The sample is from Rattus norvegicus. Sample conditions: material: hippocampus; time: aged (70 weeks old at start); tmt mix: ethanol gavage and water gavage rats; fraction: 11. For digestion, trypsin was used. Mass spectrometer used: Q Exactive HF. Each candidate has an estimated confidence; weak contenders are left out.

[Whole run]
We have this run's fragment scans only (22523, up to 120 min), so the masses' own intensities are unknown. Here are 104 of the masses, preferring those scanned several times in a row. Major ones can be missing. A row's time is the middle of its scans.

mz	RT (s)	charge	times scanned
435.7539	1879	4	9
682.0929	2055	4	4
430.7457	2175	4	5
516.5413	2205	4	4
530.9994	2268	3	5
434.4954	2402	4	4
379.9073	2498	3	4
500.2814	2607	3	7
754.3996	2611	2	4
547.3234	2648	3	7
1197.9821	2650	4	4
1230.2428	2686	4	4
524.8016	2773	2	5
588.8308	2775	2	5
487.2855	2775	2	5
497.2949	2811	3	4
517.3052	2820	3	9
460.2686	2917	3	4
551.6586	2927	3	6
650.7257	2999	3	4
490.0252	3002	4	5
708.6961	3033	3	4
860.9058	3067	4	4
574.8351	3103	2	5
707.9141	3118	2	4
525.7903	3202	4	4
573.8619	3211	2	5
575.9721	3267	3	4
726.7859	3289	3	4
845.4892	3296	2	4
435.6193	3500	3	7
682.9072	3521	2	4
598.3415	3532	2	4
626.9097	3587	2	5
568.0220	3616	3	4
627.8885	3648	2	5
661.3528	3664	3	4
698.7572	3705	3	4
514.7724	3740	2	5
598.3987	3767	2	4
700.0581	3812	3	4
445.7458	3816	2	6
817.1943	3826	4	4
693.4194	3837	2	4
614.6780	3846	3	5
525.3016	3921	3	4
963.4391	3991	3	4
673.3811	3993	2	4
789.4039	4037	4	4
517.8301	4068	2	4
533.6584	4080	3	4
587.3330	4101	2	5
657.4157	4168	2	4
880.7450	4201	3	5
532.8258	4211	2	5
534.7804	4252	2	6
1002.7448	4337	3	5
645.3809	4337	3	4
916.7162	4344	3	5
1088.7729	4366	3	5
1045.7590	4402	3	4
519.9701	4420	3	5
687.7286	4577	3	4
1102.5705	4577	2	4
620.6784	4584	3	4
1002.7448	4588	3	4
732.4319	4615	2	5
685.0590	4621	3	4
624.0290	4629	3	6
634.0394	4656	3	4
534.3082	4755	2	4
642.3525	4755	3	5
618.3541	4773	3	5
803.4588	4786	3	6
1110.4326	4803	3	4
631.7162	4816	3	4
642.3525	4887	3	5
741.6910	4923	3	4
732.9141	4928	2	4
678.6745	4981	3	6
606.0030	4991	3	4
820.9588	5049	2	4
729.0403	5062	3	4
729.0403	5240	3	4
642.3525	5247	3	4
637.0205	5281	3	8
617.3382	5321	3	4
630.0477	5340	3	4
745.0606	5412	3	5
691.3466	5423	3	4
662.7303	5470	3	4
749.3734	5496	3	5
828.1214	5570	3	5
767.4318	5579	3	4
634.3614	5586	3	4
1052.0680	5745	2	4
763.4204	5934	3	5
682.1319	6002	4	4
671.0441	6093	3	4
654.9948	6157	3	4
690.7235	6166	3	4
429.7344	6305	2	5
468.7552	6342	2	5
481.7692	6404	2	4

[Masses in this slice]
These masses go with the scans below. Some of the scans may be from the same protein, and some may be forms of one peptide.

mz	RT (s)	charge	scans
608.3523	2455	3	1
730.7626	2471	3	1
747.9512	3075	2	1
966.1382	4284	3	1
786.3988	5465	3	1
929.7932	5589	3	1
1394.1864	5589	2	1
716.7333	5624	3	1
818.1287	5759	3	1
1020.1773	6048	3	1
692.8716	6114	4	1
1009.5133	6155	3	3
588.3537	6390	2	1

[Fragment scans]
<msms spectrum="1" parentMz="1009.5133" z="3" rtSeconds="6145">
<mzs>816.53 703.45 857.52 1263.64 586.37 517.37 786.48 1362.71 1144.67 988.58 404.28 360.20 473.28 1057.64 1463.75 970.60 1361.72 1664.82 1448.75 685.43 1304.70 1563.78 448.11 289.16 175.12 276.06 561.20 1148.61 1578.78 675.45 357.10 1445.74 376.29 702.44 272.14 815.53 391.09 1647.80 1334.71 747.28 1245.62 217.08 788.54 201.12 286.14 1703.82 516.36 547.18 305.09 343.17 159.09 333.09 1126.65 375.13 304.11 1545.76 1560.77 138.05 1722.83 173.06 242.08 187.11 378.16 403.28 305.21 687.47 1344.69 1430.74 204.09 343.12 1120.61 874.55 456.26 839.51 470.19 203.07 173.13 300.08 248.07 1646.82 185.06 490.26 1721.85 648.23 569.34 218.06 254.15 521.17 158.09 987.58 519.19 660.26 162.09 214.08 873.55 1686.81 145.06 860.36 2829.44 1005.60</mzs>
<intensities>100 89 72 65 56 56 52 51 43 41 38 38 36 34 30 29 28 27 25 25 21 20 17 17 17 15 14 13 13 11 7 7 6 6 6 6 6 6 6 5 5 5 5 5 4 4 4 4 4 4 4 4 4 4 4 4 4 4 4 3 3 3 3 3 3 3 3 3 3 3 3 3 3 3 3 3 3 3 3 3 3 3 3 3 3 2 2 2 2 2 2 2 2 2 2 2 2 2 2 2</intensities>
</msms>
Rank 1: [TMTpro]-VLWLGDC[Carbamidomethyl]DVTDSGC[Carbamidomethyl]SSLATVLLANR
Chance of being right: 99%
Other contenders: none close
From: Ribonuclease inhibitor (Rnh1, P29315)
Assignments:
- 145.06: internal SG
- 158.09: y1-NH3+
- 159.09: imm W
- 173.06: internal GD
- 173.13: internal VT-CO
- 175.12: y1+
- 185.06: internal DS-H2O
- 201.12: internal VT
- 203.07: internal DS
- 217.08: internal TD
- 218.06: internal GC[Carbamidomethyl]
- 248.07: internal C[Carbamidomethyl]S
- 272.14: y2-NH3+
- 276.06: internal DC[Carbamidomethyl]
- 286.14: internal LGD
- 289.16: y2+
- 304.11: internal TDS
- 305.09: internal SGC[Carbamidomethyl]
- 305.21: whole tag
- 333.09: internal GDC[Carbamidomethyl]
- 343.17: y3-NH3+
- 360.20: y3+
- 375.13: internal C[Carbamidomethyl]DV
- 376.29: a1+
- 391.09: internal DC[Carbamidomethyl]D
- 404.28: b1+
- 448.11: internal GDC[Carbamidomethyl]D
- 456.26: y4-NH3+
- 473.28: y4+
- 517.37: b2+
- 569.34: y5-NH3+
- 586.37: y5+
- 675.45: a3+
- 685.43: y6+
- 703.45: b3+
- 786.48: y7+
- 788.54: a4+
- 816.53: b4+
- 839.51: y8-H2O+
- 857.52: y8+
- 873.55: b5+
- 970.60: y9+
- 988.58: b6+
- 1057.64: y10+
- 1120.61: a7+
- 1126.65: y11-H2O+
- 1144.67: y11+
- 1148.61: b7+
- 1245.62: b8-H2O+
- 1263.64: b8+
- 1304.70: y12+
- 1334.71: a9+
- 1344.69: b9-H2O+
- 1361.72: y13+
- 1362.71: b9+
- 1430.74: y14-H2O+
- 1445.74: b10-H2O+
- 1448.75: y14+
- 1463.75: b10+
- 1545.76: y15-H2O+
- 1560.77: b11-H2O+
- 1563.78: y15+
- 1578.78: b11+
- 1646.82: y16-H2O+
- 1647.80: b12-H2O+
- 1664.82: y16+
- 1722.83: b13+

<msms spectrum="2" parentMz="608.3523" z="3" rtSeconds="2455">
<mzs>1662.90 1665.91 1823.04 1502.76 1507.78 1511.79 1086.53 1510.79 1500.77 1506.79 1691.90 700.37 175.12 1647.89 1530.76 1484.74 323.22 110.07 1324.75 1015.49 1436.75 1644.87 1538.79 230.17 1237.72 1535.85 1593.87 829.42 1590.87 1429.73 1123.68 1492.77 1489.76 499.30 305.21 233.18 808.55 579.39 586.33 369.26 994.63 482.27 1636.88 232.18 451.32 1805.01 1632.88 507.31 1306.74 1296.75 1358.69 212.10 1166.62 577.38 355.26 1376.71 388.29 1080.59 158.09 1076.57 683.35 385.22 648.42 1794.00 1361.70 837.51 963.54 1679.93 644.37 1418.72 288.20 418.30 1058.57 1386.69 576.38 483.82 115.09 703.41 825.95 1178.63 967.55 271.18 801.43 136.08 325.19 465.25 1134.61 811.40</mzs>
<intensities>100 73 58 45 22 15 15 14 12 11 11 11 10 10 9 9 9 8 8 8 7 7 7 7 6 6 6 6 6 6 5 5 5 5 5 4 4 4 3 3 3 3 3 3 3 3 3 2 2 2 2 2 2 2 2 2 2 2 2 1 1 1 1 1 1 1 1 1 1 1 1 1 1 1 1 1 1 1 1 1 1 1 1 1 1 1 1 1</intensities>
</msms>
Rank 1: [TMTpro]-K[TMTpro]AWENSPNLR
Chance of being right: 99%
Other contenders: none close
From: Proline-rich coiled-coil 2C (Prrc2c, A0ABK0LXS5)
Assignments:
- 158.09: y1-NH3+
- 175.12: y1+
- 271.18: y2-NH3+
- 288.20: y2+
- 305.21: whole tag
- 369.26: b1++
- 385.22: y3-NH3+
- 482.27: y4-NH3+
- 499.30: y4+
- 586.33: y5+
- 683.35: y6-NH3+
- 700.37: y6+
- 808.55: b2+
- 811.40: y7-H2O+
- 829.42: y7+
- 994.63: b3+
- 1015.49: y8+
- 1086.53: y9+
- 1123.68: b4+
- 1237.72: b5+
- 1296.75: a6+
- 1306.74: b6-H2O+
- 1324.75: b6+
- 1535.85: b8+
- 1823.04: parent+

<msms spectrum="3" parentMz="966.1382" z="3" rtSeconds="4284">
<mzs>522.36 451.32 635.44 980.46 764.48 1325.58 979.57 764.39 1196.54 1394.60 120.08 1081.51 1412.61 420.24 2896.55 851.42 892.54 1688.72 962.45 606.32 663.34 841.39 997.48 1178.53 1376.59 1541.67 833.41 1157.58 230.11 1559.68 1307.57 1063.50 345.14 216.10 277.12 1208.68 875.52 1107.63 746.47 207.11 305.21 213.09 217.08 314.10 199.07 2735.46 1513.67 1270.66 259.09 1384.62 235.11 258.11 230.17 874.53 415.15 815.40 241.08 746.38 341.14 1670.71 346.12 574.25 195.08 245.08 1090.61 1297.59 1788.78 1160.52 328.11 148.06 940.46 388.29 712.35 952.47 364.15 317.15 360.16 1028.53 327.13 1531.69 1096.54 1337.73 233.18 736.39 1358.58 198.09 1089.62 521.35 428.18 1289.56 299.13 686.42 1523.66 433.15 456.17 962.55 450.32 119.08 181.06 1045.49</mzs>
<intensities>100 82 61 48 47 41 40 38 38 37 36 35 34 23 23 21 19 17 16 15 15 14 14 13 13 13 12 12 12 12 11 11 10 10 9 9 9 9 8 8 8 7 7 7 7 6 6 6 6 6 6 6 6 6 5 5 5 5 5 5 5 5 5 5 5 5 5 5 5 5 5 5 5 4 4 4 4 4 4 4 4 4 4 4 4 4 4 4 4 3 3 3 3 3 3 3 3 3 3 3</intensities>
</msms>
Rank 1: [TMTpro]-DWGTSETDESFETQSQELAK[TMTpro]
Chance of being right: 99%
Other contenders: none close
From: Rab11 family-interacting protein 5 (Rab11fip5, A0A0G2K1W1)
Assignments:
- 120.08: imm F
- 198.09: internal QS-H2O
- 199.07: internal SE-H2O
- 207.11: internal SF-CO
- 216.10: internal QS
- 217.08: internal SE
- 230.11: internal TQ
- 235.11: internal SF
- 245.08: internal DE
- 258.11: internal QE
- 277.12: internal FE
- 299.13: internal TQS-H2O
- 305.21: whole tag
- 317.15: internal TQS
- 327.13: internal SQE-H2O
- 328.11: internal ETD-H2O
- 345.14: internal SQE
- 346.12: internal ETD
- 364.15: internal ESF
- 420.24: b1+
- 433.15: internal SETD
- 451.32: y1+
- 522.36: y2+
- 606.32: b2+
- 635.44: y3+
- 663.34: b3+
- 736.39: a4+
- 746.38: b4-H2O+
- 746.47: y4-H2O+
- 764.39: b4+
- 764.48: y4+
- 833.41: b5-H2O+
- 851.42: b5+
- 874.53: y5-H2O+
- 875.52: y5-NH3+
- 892.54: y5+
- 952.47: a6+
- 962.45: b6-H2O+
- 962.55: y6-NH3+
- 979.57: y6+
- 980.46: b6+
- 1063.50: b7-H2O+
- 1081.51: b7+
- 1089.62: y7-H2O+
- 1090.61: y7-NH3+
- 1107.63: y7+
- 1178.53: b8-H2O+
- 1196.54: b8+
- 1208.68: y8+
- 1297.59: a9+
- 1307.57: b9-H2O+
- 1325.58: b9+
- 1337.73: y9+
- 1384.62: a10+
- 1394.60: b10-H2O+
- 1412.61: b10+
- 1531.69: a11+
- 1541.67: b11-H2O+
- 1559.68: b11+
- 1670.71: b12-H2O+
- 1688.72: b12+

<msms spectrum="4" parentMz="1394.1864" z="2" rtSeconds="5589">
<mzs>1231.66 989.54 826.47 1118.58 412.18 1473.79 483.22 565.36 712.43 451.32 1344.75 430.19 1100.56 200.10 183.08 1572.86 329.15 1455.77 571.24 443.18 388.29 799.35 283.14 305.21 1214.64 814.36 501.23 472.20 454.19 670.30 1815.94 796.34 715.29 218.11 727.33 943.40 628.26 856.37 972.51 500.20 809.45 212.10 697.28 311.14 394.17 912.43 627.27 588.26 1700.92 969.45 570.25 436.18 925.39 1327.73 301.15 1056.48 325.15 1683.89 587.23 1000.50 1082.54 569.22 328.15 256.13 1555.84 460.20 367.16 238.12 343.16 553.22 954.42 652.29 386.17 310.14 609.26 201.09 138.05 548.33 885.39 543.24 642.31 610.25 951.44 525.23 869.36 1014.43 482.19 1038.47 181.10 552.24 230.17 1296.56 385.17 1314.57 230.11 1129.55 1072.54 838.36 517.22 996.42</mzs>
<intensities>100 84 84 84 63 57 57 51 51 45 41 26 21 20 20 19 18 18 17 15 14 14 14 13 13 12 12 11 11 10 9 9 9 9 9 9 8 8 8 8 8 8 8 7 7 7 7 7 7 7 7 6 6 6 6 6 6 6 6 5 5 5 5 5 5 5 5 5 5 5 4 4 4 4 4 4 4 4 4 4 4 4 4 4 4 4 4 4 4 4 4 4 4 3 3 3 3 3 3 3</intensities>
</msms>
Rank 1: [Acetyl]-SAQTASGPTEDQVEILEYNFNK[TMTpro]
Chance of being right: 99%
Other contenders: none close
From: Homeodomain-only protein (Hopx, Q78ZR5)
Assignments:
- 183.08: b2-H2O+
- 200.10: internal AQ
- 201.09: b2+
- 212.10: internal QT-H2O
- 230.11: internal QT
- 238.12: internal GPT-H2O
- 256.13: internal GPT
- 301.15: a3+
- 305.21: whole tag
- 310.14: internal PTE-H2O
- 311.14: b3-H2O+
- 328.15: internal PTE
- 329.15: b3+
- 343.16: internal DQV
- 385.17: internal GPTE
- 412.18: b4-H2O+
- 430.19: b4+
- 443.18: internal PTED
- 451.32: y1+
- 472.20: internal EDQV
- 483.22: b5-H2O+
- 501.23: b5+
- 548.33: y2-NH3+
- 565.36: y2+
- 570.25: b6-H2O+
- 571.24: b6-NH3+
- 588.26: b6+
- 627.27: b7-H2O+
- 628.26: b7-NH3+
- 670.30: internal PTEDQV
- 712.43: y3+
- 809.45: y4-NH3+
- 826.47: y4+
- 954.42: b10-H2O+
- 972.51: y5-NH3+
- 989.54: y5+
- 1100.56: y16++
- 1118.58: y6+
- 1214.64: y7-NH3+
- 1231.66: y7+
- 1296.56: b13-H2O+
- 1314.57: b13+
- 1327.73: y8-NH3+
- 1344.75: y8+
- 1455.77: y9-H2O+
- 1473.79: y9+
- 1555.84: y10-NH3+
- 1572.86: y10+
- 1683.89: y11-NH3+
- 1700.92: y11+
- 1815.94: y12+

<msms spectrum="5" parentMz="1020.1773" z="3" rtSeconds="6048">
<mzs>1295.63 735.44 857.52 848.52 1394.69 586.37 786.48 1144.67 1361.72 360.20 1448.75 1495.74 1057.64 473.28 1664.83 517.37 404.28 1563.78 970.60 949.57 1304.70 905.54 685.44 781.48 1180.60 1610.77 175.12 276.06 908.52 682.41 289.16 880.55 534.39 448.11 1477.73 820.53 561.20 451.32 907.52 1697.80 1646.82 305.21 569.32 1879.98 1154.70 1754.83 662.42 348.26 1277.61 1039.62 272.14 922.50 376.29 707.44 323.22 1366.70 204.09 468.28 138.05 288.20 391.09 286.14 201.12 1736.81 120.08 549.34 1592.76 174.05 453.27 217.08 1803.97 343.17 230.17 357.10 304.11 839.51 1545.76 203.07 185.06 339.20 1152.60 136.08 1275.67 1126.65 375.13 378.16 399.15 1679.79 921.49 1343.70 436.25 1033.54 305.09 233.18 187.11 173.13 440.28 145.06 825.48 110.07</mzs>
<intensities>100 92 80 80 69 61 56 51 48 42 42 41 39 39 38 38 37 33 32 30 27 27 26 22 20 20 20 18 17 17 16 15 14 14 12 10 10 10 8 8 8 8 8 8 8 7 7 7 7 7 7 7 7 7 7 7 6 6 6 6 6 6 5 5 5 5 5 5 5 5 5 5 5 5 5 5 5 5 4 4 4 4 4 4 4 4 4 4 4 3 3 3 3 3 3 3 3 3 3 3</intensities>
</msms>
Relative to scan 1, the neutral mass is about 31.99 Da heavier. Shared peaks include that scan's y9+, y10+, y11+, y12+, y13+, y14+, y15+ and y16+. Moved by the same mass: that scan's b3+ to 735.44, b4+ to 848.52, b5+ to 905.54, b7+ to 1180.60, b8+ to 1295.63.
Rank 1: [TMTpro]-VLW[Dioxidation]LGDC[Carbamidomethyl]DVTDSGC[Carbamidomethyl]SSLATVLLANR
Chance of being right: 90%
Other contenders: none close
From: Ribonuclease inhibitor (Rnh1, P29315)
Assignments:
- 145.06: internal SG
- 173.13: internal VT-CO
- 175.12: y1+
- 185.06: internal DS-H2O
- 201.12: internal VT
- 203.07: internal DS
- 217.08: internal TD
- 272.14: y2-NH3+
- 276.06: internal DC[Carbamidomethyl]
- 286.14: internal LGD
- 289.16: y2+
- 304.11: internal TDS
- 305.09: internal SGC[Carbamidomethyl]
- 305.21: whole tag
- 343.17: y3-NH3+
- 360.20: y3+
- 375.13: internal C[Carbamidomethyl]DV
- 376.29: a1+
- 391.09: internal DC[Carbamidomethyl]D
- 404.28: b1+
- 448.11: internal GDC[Carbamidomethyl]D
- 473.28: y4+
- 517.37: b2+
- 586.37: y5+
- 685.44: y6+
- 707.44: a3+
- 735.44: b3+
- 786.48: y7+
- 820.53: a4+
- 839.51: y8-H2O+
- 848.52: b4+
- 857.52: y8+
- 905.54: b5+
- 970.60: y9+
- 1039.62: y10-H2O+
- 1057.64: y10+
- 1126.65: y11-H2O+
- 1144.67: y11+
- 1152.60: a7+
- 1180.60: b7+
- 1277.61: b8-H2O+
- 1295.63: b8+
- 1304.70: y12+
- 1343.70: y13-H2O+
- 1361.72: y13+
- 1366.70: a9+
- 1394.69: b9+
- 1448.75: y14+
- 1477.73: b10-H2O+
- 1495.74: b10+
- 1545.76: y15-H2O+
- 1563.78: y15+
- 1592.76: b11-H2O+
- 1610.77: b11+
- 1646.82: y16-H2O+
- 1664.83: y16+
- 1679.79: b12-H2O+
- 1697.80: b12+
- 1736.81: b13-H2O+
- 1754.83: b13+

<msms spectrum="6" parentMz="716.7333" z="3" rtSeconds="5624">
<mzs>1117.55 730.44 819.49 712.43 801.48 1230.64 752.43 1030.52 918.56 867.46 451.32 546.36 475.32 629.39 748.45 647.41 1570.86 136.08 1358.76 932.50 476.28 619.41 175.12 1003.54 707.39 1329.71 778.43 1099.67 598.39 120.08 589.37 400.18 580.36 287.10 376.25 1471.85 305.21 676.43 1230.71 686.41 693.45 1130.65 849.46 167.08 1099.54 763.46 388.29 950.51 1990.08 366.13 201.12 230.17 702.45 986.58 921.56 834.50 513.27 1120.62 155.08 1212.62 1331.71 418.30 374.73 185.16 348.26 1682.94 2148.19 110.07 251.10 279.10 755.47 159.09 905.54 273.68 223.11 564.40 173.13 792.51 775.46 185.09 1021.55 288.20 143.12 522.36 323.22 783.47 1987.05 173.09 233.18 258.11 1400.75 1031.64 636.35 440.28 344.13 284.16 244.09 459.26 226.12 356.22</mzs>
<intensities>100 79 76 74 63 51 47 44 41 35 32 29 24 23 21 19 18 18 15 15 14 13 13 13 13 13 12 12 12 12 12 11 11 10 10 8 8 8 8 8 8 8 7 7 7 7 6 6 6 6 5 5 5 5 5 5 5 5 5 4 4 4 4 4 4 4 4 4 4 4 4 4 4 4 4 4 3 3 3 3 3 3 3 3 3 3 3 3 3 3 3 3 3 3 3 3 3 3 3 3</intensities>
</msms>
Rank 1: [TMTpro]-AVATTAVISYDYLTSLR
Chance of being right: 99%
Other contenders: none close
From: AarF domain-containing protein kinase 1 (Adck1, A0A8I5Y874)
Assignments:
- 136.08: imm Y
- 155.08: internal AT-H2O
- 173.09: internal AT
- 173.13: internal IS-CO
- 175.12: y1+
- 201.12: internal IS
- 223.11: internal SY-CO
- 251.10: internal SY
- 279.10: internal YD
- 288.20: y2+
- 305.21: whole tag
- 348.26: a1+
- 366.13: internal SYD
- 376.25: b1+
- 459.26: y4-NH3+
- 475.32: b2+
- 476.28: y4+
- 546.36: b3+
- 589.37: y5+
- 619.41: a4+
- 629.39: b4-H2O+
- 647.41: b4+
- 730.44: b5-H2O+
- 748.45: b5+
- 752.43: y6+
- 801.48: b6-H2O+
- 819.49: b6+
- 867.46: y7+
- 918.56: b7+
- 1030.52: y8+
- 1031.64: b8+
- 1099.54: y9-H2O+
- 1117.55: y9+
- 1212.62: y10-H2O+
- 1230.64: y10+
- 1329.71: y11+
- 1400.75: y12+
- 2148.19: parent+

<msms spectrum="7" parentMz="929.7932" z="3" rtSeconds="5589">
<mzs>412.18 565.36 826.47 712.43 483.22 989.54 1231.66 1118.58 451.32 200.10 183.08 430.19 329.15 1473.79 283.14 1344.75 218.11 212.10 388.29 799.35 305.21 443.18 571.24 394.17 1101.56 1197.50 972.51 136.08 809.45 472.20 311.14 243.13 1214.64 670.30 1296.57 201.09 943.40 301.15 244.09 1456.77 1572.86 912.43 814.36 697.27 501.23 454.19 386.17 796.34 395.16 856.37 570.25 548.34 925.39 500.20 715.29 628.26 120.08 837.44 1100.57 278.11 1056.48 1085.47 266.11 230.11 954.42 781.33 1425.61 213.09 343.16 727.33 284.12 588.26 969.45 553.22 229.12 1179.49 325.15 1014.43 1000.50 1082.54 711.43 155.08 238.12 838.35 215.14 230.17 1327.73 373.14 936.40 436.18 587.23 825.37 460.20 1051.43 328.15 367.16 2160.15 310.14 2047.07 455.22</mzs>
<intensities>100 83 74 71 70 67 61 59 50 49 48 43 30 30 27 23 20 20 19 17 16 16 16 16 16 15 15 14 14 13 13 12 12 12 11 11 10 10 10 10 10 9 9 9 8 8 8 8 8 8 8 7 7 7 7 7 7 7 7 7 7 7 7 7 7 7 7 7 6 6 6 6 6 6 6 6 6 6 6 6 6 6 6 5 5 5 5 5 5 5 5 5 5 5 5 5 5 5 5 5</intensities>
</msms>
The same neutral mass as scan 4, in a different charge state and at about the same time. Shared peaks include scan 4's y3+, y4+, y5+, y6+, y7+, y8+, y9+ and y10+.
Rank 1: [Acetyl]-SAQTASGPTEDQVEILEYNFNK[TMTpro]
Chance of being right: 99%
Other contenders: none close
From: Homeodomain-only protein (Hopx, Q78ZR5)
Assignments:
- 120.08: imm F
- 136.08: imm Y
- 155.08: internal GP
- 183.08: b2-H2O+
- 200.10: internal AQ
- 201.09: b2+
- 212.10: internal QT-H2O
- 215.14: internal EI-CO
- 229.12: internal VE
- 230.11: internal QT
- 243.13: internal EI
- 244.09: internal DQ
- 278.11: internal YN
- 301.15: a3+
- 305.21: whole tag
- 310.14: internal PTE-H2O
- 311.14: b3-H2O+
- 328.15: internal PTE
- 329.15: b3+
- 343.16: internal DQV
- 373.14: internal EDQ
- 412.18: b4-H2O+
- 430.19: b4+
- 443.18: internal PTED
- 451.32: y1+
- 472.20: internal EDQV
- 483.22: b5-H2O+
- 501.23: b5+
- 548.34: y2-NH3+
- 565.36: y2+
- 570.25: b6-H2O+
- 571.24: b6-NH3+
- 588.26: b6+
- 628.26: b7-NH3+
- 670.30: internal PTEDQV
- 712.43: y3+
- 809.45: y4-NH3+
- 825.37: b9-H2O+
- 826.47: y4+
- 954.42: b10-H2O+
- 972.51: y5-NH3+
- 989.54: y5+
- 1101.56: y6-NH3+
- 1118.58: y6+
- 1197.50: b12-H2O+
- 1214.64: y7-NH3+
- 1231.66: y7+
- 1296.57: b13-H2O+
- 1327.73: y8-NH3+
- 1344.75: y8+
- 1425.61: b14-H2O+
- 1456.77: y9-NH3+
- 1473.79: y9+
- 1572.86: y10+

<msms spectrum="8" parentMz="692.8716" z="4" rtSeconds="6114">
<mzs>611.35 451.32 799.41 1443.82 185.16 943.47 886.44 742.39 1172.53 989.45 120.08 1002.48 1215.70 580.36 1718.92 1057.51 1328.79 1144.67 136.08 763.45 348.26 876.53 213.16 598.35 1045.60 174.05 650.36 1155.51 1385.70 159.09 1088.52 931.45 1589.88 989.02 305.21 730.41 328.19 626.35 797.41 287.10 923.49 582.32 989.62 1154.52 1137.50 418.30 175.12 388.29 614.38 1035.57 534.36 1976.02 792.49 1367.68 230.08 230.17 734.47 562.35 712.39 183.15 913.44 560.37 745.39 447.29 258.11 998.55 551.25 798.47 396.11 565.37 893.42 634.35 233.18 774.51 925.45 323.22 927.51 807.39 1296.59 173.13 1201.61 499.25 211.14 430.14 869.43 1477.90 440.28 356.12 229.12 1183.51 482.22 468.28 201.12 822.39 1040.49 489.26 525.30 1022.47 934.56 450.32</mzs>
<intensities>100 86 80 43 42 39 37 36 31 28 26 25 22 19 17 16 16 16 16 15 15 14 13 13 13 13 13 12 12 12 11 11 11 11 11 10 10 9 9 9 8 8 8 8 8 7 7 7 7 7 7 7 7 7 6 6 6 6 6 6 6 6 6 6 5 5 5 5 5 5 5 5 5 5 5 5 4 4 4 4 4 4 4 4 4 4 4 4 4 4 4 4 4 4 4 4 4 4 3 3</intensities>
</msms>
Rank 1: unidentified

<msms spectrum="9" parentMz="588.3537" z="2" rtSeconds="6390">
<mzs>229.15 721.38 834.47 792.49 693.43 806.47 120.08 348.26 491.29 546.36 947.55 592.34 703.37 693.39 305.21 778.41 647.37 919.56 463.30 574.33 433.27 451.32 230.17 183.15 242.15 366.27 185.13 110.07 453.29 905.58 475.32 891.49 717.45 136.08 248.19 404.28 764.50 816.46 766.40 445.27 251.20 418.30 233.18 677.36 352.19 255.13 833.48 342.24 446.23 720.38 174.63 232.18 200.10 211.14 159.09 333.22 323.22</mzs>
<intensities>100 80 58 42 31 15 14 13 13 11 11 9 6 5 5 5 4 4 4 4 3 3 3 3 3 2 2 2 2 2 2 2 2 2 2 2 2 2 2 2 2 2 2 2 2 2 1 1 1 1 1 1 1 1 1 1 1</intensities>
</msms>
Rank 1: [TMTpro]-WTELLPL
Chance of being right: 95%
Other contenders: none close
From: Ribonuclease inhibitor (Rnh1, P29315)
Assignments:
- 159.09: imm W
- 211.14: y2-H2O+
- 229.15: y2+
- 305.21: whole tag
- 342.24: y3+
- 463.30: a1+
- 491.29: b1+
- 574.33: b2-H2O+
- 592.34: b2+
- 693.39: a3+
- 703.37: b3-H2O+
- 721.38: b3+
- 806.47: a4+
- 816.46: b4-H2O+
- 834.47: b4+
- 919.56: a5+
- 947.55: b5+

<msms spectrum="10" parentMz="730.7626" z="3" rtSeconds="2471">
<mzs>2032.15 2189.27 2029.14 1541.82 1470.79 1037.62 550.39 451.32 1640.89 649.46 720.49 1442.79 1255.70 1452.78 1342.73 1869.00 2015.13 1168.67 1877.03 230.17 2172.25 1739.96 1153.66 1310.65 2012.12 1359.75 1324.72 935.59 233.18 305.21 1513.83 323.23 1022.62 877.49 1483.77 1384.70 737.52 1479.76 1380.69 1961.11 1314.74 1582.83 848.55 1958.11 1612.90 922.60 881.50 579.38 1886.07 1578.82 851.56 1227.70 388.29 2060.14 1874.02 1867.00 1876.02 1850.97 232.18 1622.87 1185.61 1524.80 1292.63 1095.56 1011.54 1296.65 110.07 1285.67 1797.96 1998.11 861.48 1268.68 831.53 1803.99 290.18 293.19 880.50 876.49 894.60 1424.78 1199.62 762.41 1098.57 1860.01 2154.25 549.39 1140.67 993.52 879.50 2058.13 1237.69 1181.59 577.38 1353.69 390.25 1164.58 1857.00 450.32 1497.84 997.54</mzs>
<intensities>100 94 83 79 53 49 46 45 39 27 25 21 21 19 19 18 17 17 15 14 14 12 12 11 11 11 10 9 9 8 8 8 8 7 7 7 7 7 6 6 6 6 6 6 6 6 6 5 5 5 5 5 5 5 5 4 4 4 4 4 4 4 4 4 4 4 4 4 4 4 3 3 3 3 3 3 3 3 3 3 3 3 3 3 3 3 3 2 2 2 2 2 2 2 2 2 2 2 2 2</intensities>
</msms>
Rank 1: [TMTpro]-K[TMTpro]NADMSSQAVVK[TMTpro]
Chance of being right: 99%
Other contenders: none close
From: Proline-rich coiled-coil 2C (Prrc2c, A0ABK0LXS5)
Assignments:
- 305.21: whole tag
- 451.32: y1+
- 550.39: y2+
- 649.46: y3+
- 720.49: y4+
- 737.52: b1+
- 762.41: b9-H2O++
- 831.53: y5-NH3+
- 848.55: y5+
- 851.56: b2+
- 861.48: b11-H2O++
- 894.60: a3+
- 922.60: b3+
- 935.59: y6+
- 1022.62: y7+
- 1037.62: b4+
- 1140.67: a5+
- 1153.66: y8+
- 1168.67: b5+
- 1227.70: a6+
- 1237.69: b6-H2O+
- 1255.70: b6+
- 1268.68: y9+
- 1314.74: a7+
- 1324.72: b7-H2O+
- 1342.73: b7+
- 1442.79: a8+
- 1452.78: b8-H2O+
- 1470.79: b8+
- 1513.83: a9+
- 1524.80: b9-NH3+
- 1541.82: b9+
- 1612.90: a10+
- 1622.87: b10-H2O+
- 1640.89: b10+
- 1739.96: b11+

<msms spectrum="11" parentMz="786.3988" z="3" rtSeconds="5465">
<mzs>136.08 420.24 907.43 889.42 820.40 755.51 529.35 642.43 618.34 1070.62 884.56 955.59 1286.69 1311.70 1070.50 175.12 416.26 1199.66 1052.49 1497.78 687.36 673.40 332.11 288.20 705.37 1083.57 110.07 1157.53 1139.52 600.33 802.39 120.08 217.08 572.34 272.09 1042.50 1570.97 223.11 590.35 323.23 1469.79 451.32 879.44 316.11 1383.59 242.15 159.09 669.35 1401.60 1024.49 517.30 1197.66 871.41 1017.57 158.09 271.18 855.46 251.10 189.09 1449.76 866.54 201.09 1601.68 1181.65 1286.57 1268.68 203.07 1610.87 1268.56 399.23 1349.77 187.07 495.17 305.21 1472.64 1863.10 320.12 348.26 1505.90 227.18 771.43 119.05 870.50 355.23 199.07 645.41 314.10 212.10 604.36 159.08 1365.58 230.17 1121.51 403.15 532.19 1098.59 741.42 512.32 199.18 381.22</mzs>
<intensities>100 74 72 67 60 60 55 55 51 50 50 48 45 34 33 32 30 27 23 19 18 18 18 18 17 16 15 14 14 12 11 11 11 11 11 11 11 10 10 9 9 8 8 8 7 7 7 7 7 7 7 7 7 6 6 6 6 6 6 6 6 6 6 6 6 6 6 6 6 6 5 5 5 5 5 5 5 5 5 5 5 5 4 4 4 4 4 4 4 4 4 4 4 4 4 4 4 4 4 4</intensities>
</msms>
Rank 1: [TMTpro]-DPTSDSYSEDAELLLQIR selected as M+1
Chance of being right: 99%
Other contenders: none close
From: SUMO-activating enzyme subunit 1 (Sae1, Q6AXQ0)
Assignments:
- 136.08: imm Y
- 158.09: y1-NH3+
- 159.08: internal DA-CO
- 175.12: y1+
- 187.07: internal DA
- 189.09: internal TS
- 199.07: internal SE-H2O
- 199.18: internal LL-CO
- 201.09: internal AE
- 203.07: internal SD
- 217.08: internal SE
- 223.11: internal SY-CO
- 227.18: internal LL
- 242.15: internal LQ
- 251.10: internal SY
- 271.18: y2-NH3+
- 288.20: y2+
- 305.21: whole tag
- 314.10: internal SED-H2O
- 316.11: internal EDA
- 332.11: internal SED
- 355.23: internal LLQ
- 399.23: y3-NH3+
- 403.15: internal SEDA
- 416.26: y3+
- 420.24: b1+
- 495.17: internal YSED
- 512.32: y4-NH3+
- 517.30: b2+
- 529.35: y4+
- 590.35: a3+
- 600.33: y10++
- 618.34: b3+
- 642.43: y5+
- 687.36: b4-H2O+
- 705.37: b4+
- 755.51: y6+
- 802.39: b5-H2O+
- 820.40: b5+
- 866.54: y7-H2O+
- 879.44: a6+
- 884.56: y7+
- 889.42: b6-H2O+
- 907.43: b6+
- 955.59: y8+
- 1042.50: a7+
- 1052.49: b7-H2O+
- 1070.50: b7+
- 1070.62: y9+
- 1139.52: b8-H2O+
- 1157.53: b8+
- 1181.65: y10-H2O+
- 1199.66: y10+
- 1268.56: b9-H2O+
- 1268.68: y11-H2O+
- 1286.57: b9+
- 1286.69: y11+
- 1383.59: b10-H2O+
- 1401.60: b10+
- 1449.76: y12+
- 1472.64: b11+
- 1601.68: b12+

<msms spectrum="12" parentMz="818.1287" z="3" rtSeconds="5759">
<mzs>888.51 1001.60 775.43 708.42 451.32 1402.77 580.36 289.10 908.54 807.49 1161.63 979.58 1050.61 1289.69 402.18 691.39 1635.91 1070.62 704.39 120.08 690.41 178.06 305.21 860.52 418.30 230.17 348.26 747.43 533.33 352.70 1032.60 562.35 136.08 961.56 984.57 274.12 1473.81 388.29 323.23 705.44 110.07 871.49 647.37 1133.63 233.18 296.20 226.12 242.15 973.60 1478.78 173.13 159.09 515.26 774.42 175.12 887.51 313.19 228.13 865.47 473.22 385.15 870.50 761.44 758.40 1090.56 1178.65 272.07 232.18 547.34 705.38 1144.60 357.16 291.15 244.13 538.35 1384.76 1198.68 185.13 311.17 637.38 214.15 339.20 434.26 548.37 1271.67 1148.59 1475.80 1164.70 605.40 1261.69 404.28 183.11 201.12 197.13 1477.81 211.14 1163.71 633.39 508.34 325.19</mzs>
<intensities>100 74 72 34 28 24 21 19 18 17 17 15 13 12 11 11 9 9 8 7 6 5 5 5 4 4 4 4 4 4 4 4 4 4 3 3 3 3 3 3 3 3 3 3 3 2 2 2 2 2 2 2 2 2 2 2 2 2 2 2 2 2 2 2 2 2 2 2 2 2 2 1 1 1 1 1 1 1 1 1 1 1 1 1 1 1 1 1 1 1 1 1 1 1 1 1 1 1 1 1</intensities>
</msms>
Rank 1: [TMTpro]-LDNGALLC[Carbamidomethyl]QLAATVQEK[TMTpro]
Chance of being right: 99%
Other contenders: none close
From: Similar to growth arrest-specific protein 2-mouse (Predicted), isoform CRA_b (Gas2, A6JBH5)
Assignments:
- 173.13: internal TV-CO
- 183.11: internal TV-H2O
- 185.13: internal AL
- 201.12: internal TV
- 214.15: internal QL-CO
- 226.12: internal AAT-H2O
- 228.13: internal VQ
- 242.15: internal QL
- 244.13: internal AAT
- 274.12: internal LC[Carbamidomethyl]
- 289.10: internal C[Carbamidomethyl]Q
- 305.21: whole tag
- 313.19: internal QLA
- 402.18: internal LC[Carbamidomethyl]Q
- 418.30: b1+
- 451.32: y1+
- 473.22: internal C[Carbamidomethyl]QLA
- 515.26: internal LLC[Carbamidomethyl]Q
- 533.33: b2+
- 562.35: y2-H2O+
- 580.36: y2+
- 637.38: y9-H2O++
- 647.37: b3+
- 690.41: y3-H2O+
- 691.39: y3-NH3+
- 704.39: b4+
- 708.42: y3+
- 747.43: a5+
- 758.40: b5-NH3+
- 774.42: y11-NH3++
- 775.43: b5+
- 807.49: y4+
- 860.52: a6+
- 870.50: b6-H2O+
- 871.49: b6-NH3+
- 888.51: b6+
- 908.54: y5+
- 961.56: y6-H2O+
- 973.60: a7+
- 979.58: y6+
- 984.57: b7-NH3+
- 1001.60: b7+
- 1032.60: y7-H2O+
- 1050.61: y7+
- 1133.63: a8+
- 1144.60: b8-NH3+
- 1161.63: b8+
- 1261.69: a9+
- 1271.67: b9-H2O+
- 1289.69: b9+
- 1384.76: b10-H2O+
- 1402.77: b10+
- 1473.81: b11+

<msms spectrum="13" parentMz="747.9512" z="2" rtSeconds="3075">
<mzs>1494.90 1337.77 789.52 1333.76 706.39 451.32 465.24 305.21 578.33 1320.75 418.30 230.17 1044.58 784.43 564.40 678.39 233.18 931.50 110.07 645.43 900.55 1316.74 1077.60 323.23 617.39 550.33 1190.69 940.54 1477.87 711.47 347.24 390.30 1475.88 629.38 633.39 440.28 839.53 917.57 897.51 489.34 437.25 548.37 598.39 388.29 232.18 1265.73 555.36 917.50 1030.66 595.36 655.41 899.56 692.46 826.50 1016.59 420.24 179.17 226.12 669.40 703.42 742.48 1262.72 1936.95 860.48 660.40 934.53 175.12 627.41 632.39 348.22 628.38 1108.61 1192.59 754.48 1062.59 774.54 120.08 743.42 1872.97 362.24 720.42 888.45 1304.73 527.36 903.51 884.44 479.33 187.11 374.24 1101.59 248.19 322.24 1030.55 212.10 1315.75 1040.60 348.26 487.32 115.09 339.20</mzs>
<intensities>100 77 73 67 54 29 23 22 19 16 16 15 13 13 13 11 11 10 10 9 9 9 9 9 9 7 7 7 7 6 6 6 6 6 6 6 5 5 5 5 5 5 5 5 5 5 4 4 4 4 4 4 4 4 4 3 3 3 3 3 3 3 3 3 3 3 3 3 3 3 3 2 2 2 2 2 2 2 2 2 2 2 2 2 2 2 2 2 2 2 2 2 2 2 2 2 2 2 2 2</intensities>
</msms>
Rank 1: [TMTpro]-C[Carbamidomethyl]IQPQLK[TMTpro]
Chance of being right: 98%
Other contenders: none close
From: Solute carrier organic anion transporter family member 1C1 (Slco1c1, Q9EPZ7)
Assignments:
- 305.21: whole tag
- 339.20: internal IQP
- 437.25: a1+
- 451.32: y1+
- 465.24: b1+
- 550.33: a2+
- 564.40: y2+
- 578.33: b2+
- 678.39: a3+
- 692.46: y3+
- 706.39: b3+
- 789.52: y4+
- 900.55: y5-NH3+
- 903.51: a5+
- 917.57: y5+
- 931.50: b5+
- 1016.59: a6+
- 1030.66: y6+
- 1044.58: b6+
- 1494.90: parent+

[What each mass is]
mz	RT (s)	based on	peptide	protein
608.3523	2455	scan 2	[TMTpro]-K[TMTpro]AWENSPNLR	Prrc2c
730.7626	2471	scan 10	[TMTpro]-K[TMTpro]NADMSSQAVVK[TMTpro]	Prrc2c
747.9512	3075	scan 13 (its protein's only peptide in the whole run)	[TMTpro]-C[Carbamidomethyl]IQPQLK[TMTpro]	Slco1c1 (rests on one peptide)
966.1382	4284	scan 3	[TMTpro]-DWGTSETDESFETQSQELAK[TMTpro]	Rab11fip5
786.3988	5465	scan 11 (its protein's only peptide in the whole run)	[TMTpro]-DPTSDSYSEDAELLLQIR selected as M+1	Sae1 (rests on one peptide)
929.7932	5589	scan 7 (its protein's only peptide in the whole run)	[Acetyl]-SAQTASGPTEDQVEILEYNFNK[TMTpro]	Hopx (rests on one peptide)
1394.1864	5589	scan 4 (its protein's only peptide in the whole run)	[Acetyl]-SAQTASGPTEDQVEILEYNFNK[TMTpro]	Hopx (rests on one peptide)
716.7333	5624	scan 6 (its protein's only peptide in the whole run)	[TMTpro]-AVATTAVISYDYLTSLR	Adck1 (rests on one peptide)
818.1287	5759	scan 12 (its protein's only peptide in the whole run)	[TMTpro]-LDNGALLC[Carbamidomethyl]QLAATVQEK[TMTpro]	Gas2 (rests on one peptide)
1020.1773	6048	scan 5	[TMTpro]-VLW[Dioxidation]LGDC[Carbamidomethyl]DVTDSGC[Carbamidomethyl]SSLATVLLANR	Rnh1
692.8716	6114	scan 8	unassigned	-
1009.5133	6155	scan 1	[TMTpro]-VLWLGDC[Carbamidomethyl]DVTDSGC[Carbamidomethyl]SSLATVLLANR	Rnh1
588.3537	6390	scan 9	[TMTpro]-WTELLPL	Rnh1

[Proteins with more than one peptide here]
- Scans 1, 5 and 9: 2 peptides of Ribonuclease inhibitor (Rnh1, P29315). These scans cover residues 15-21 and 369-393 of its 456 residues.
- Scans 2 and 10: 2 peptides of Proline-rich coiled-coil 2C (Prrc2c, A0ABK0LXS5). These scans cover residues 1501-1512 and 2219-2228 of its 2864 residues.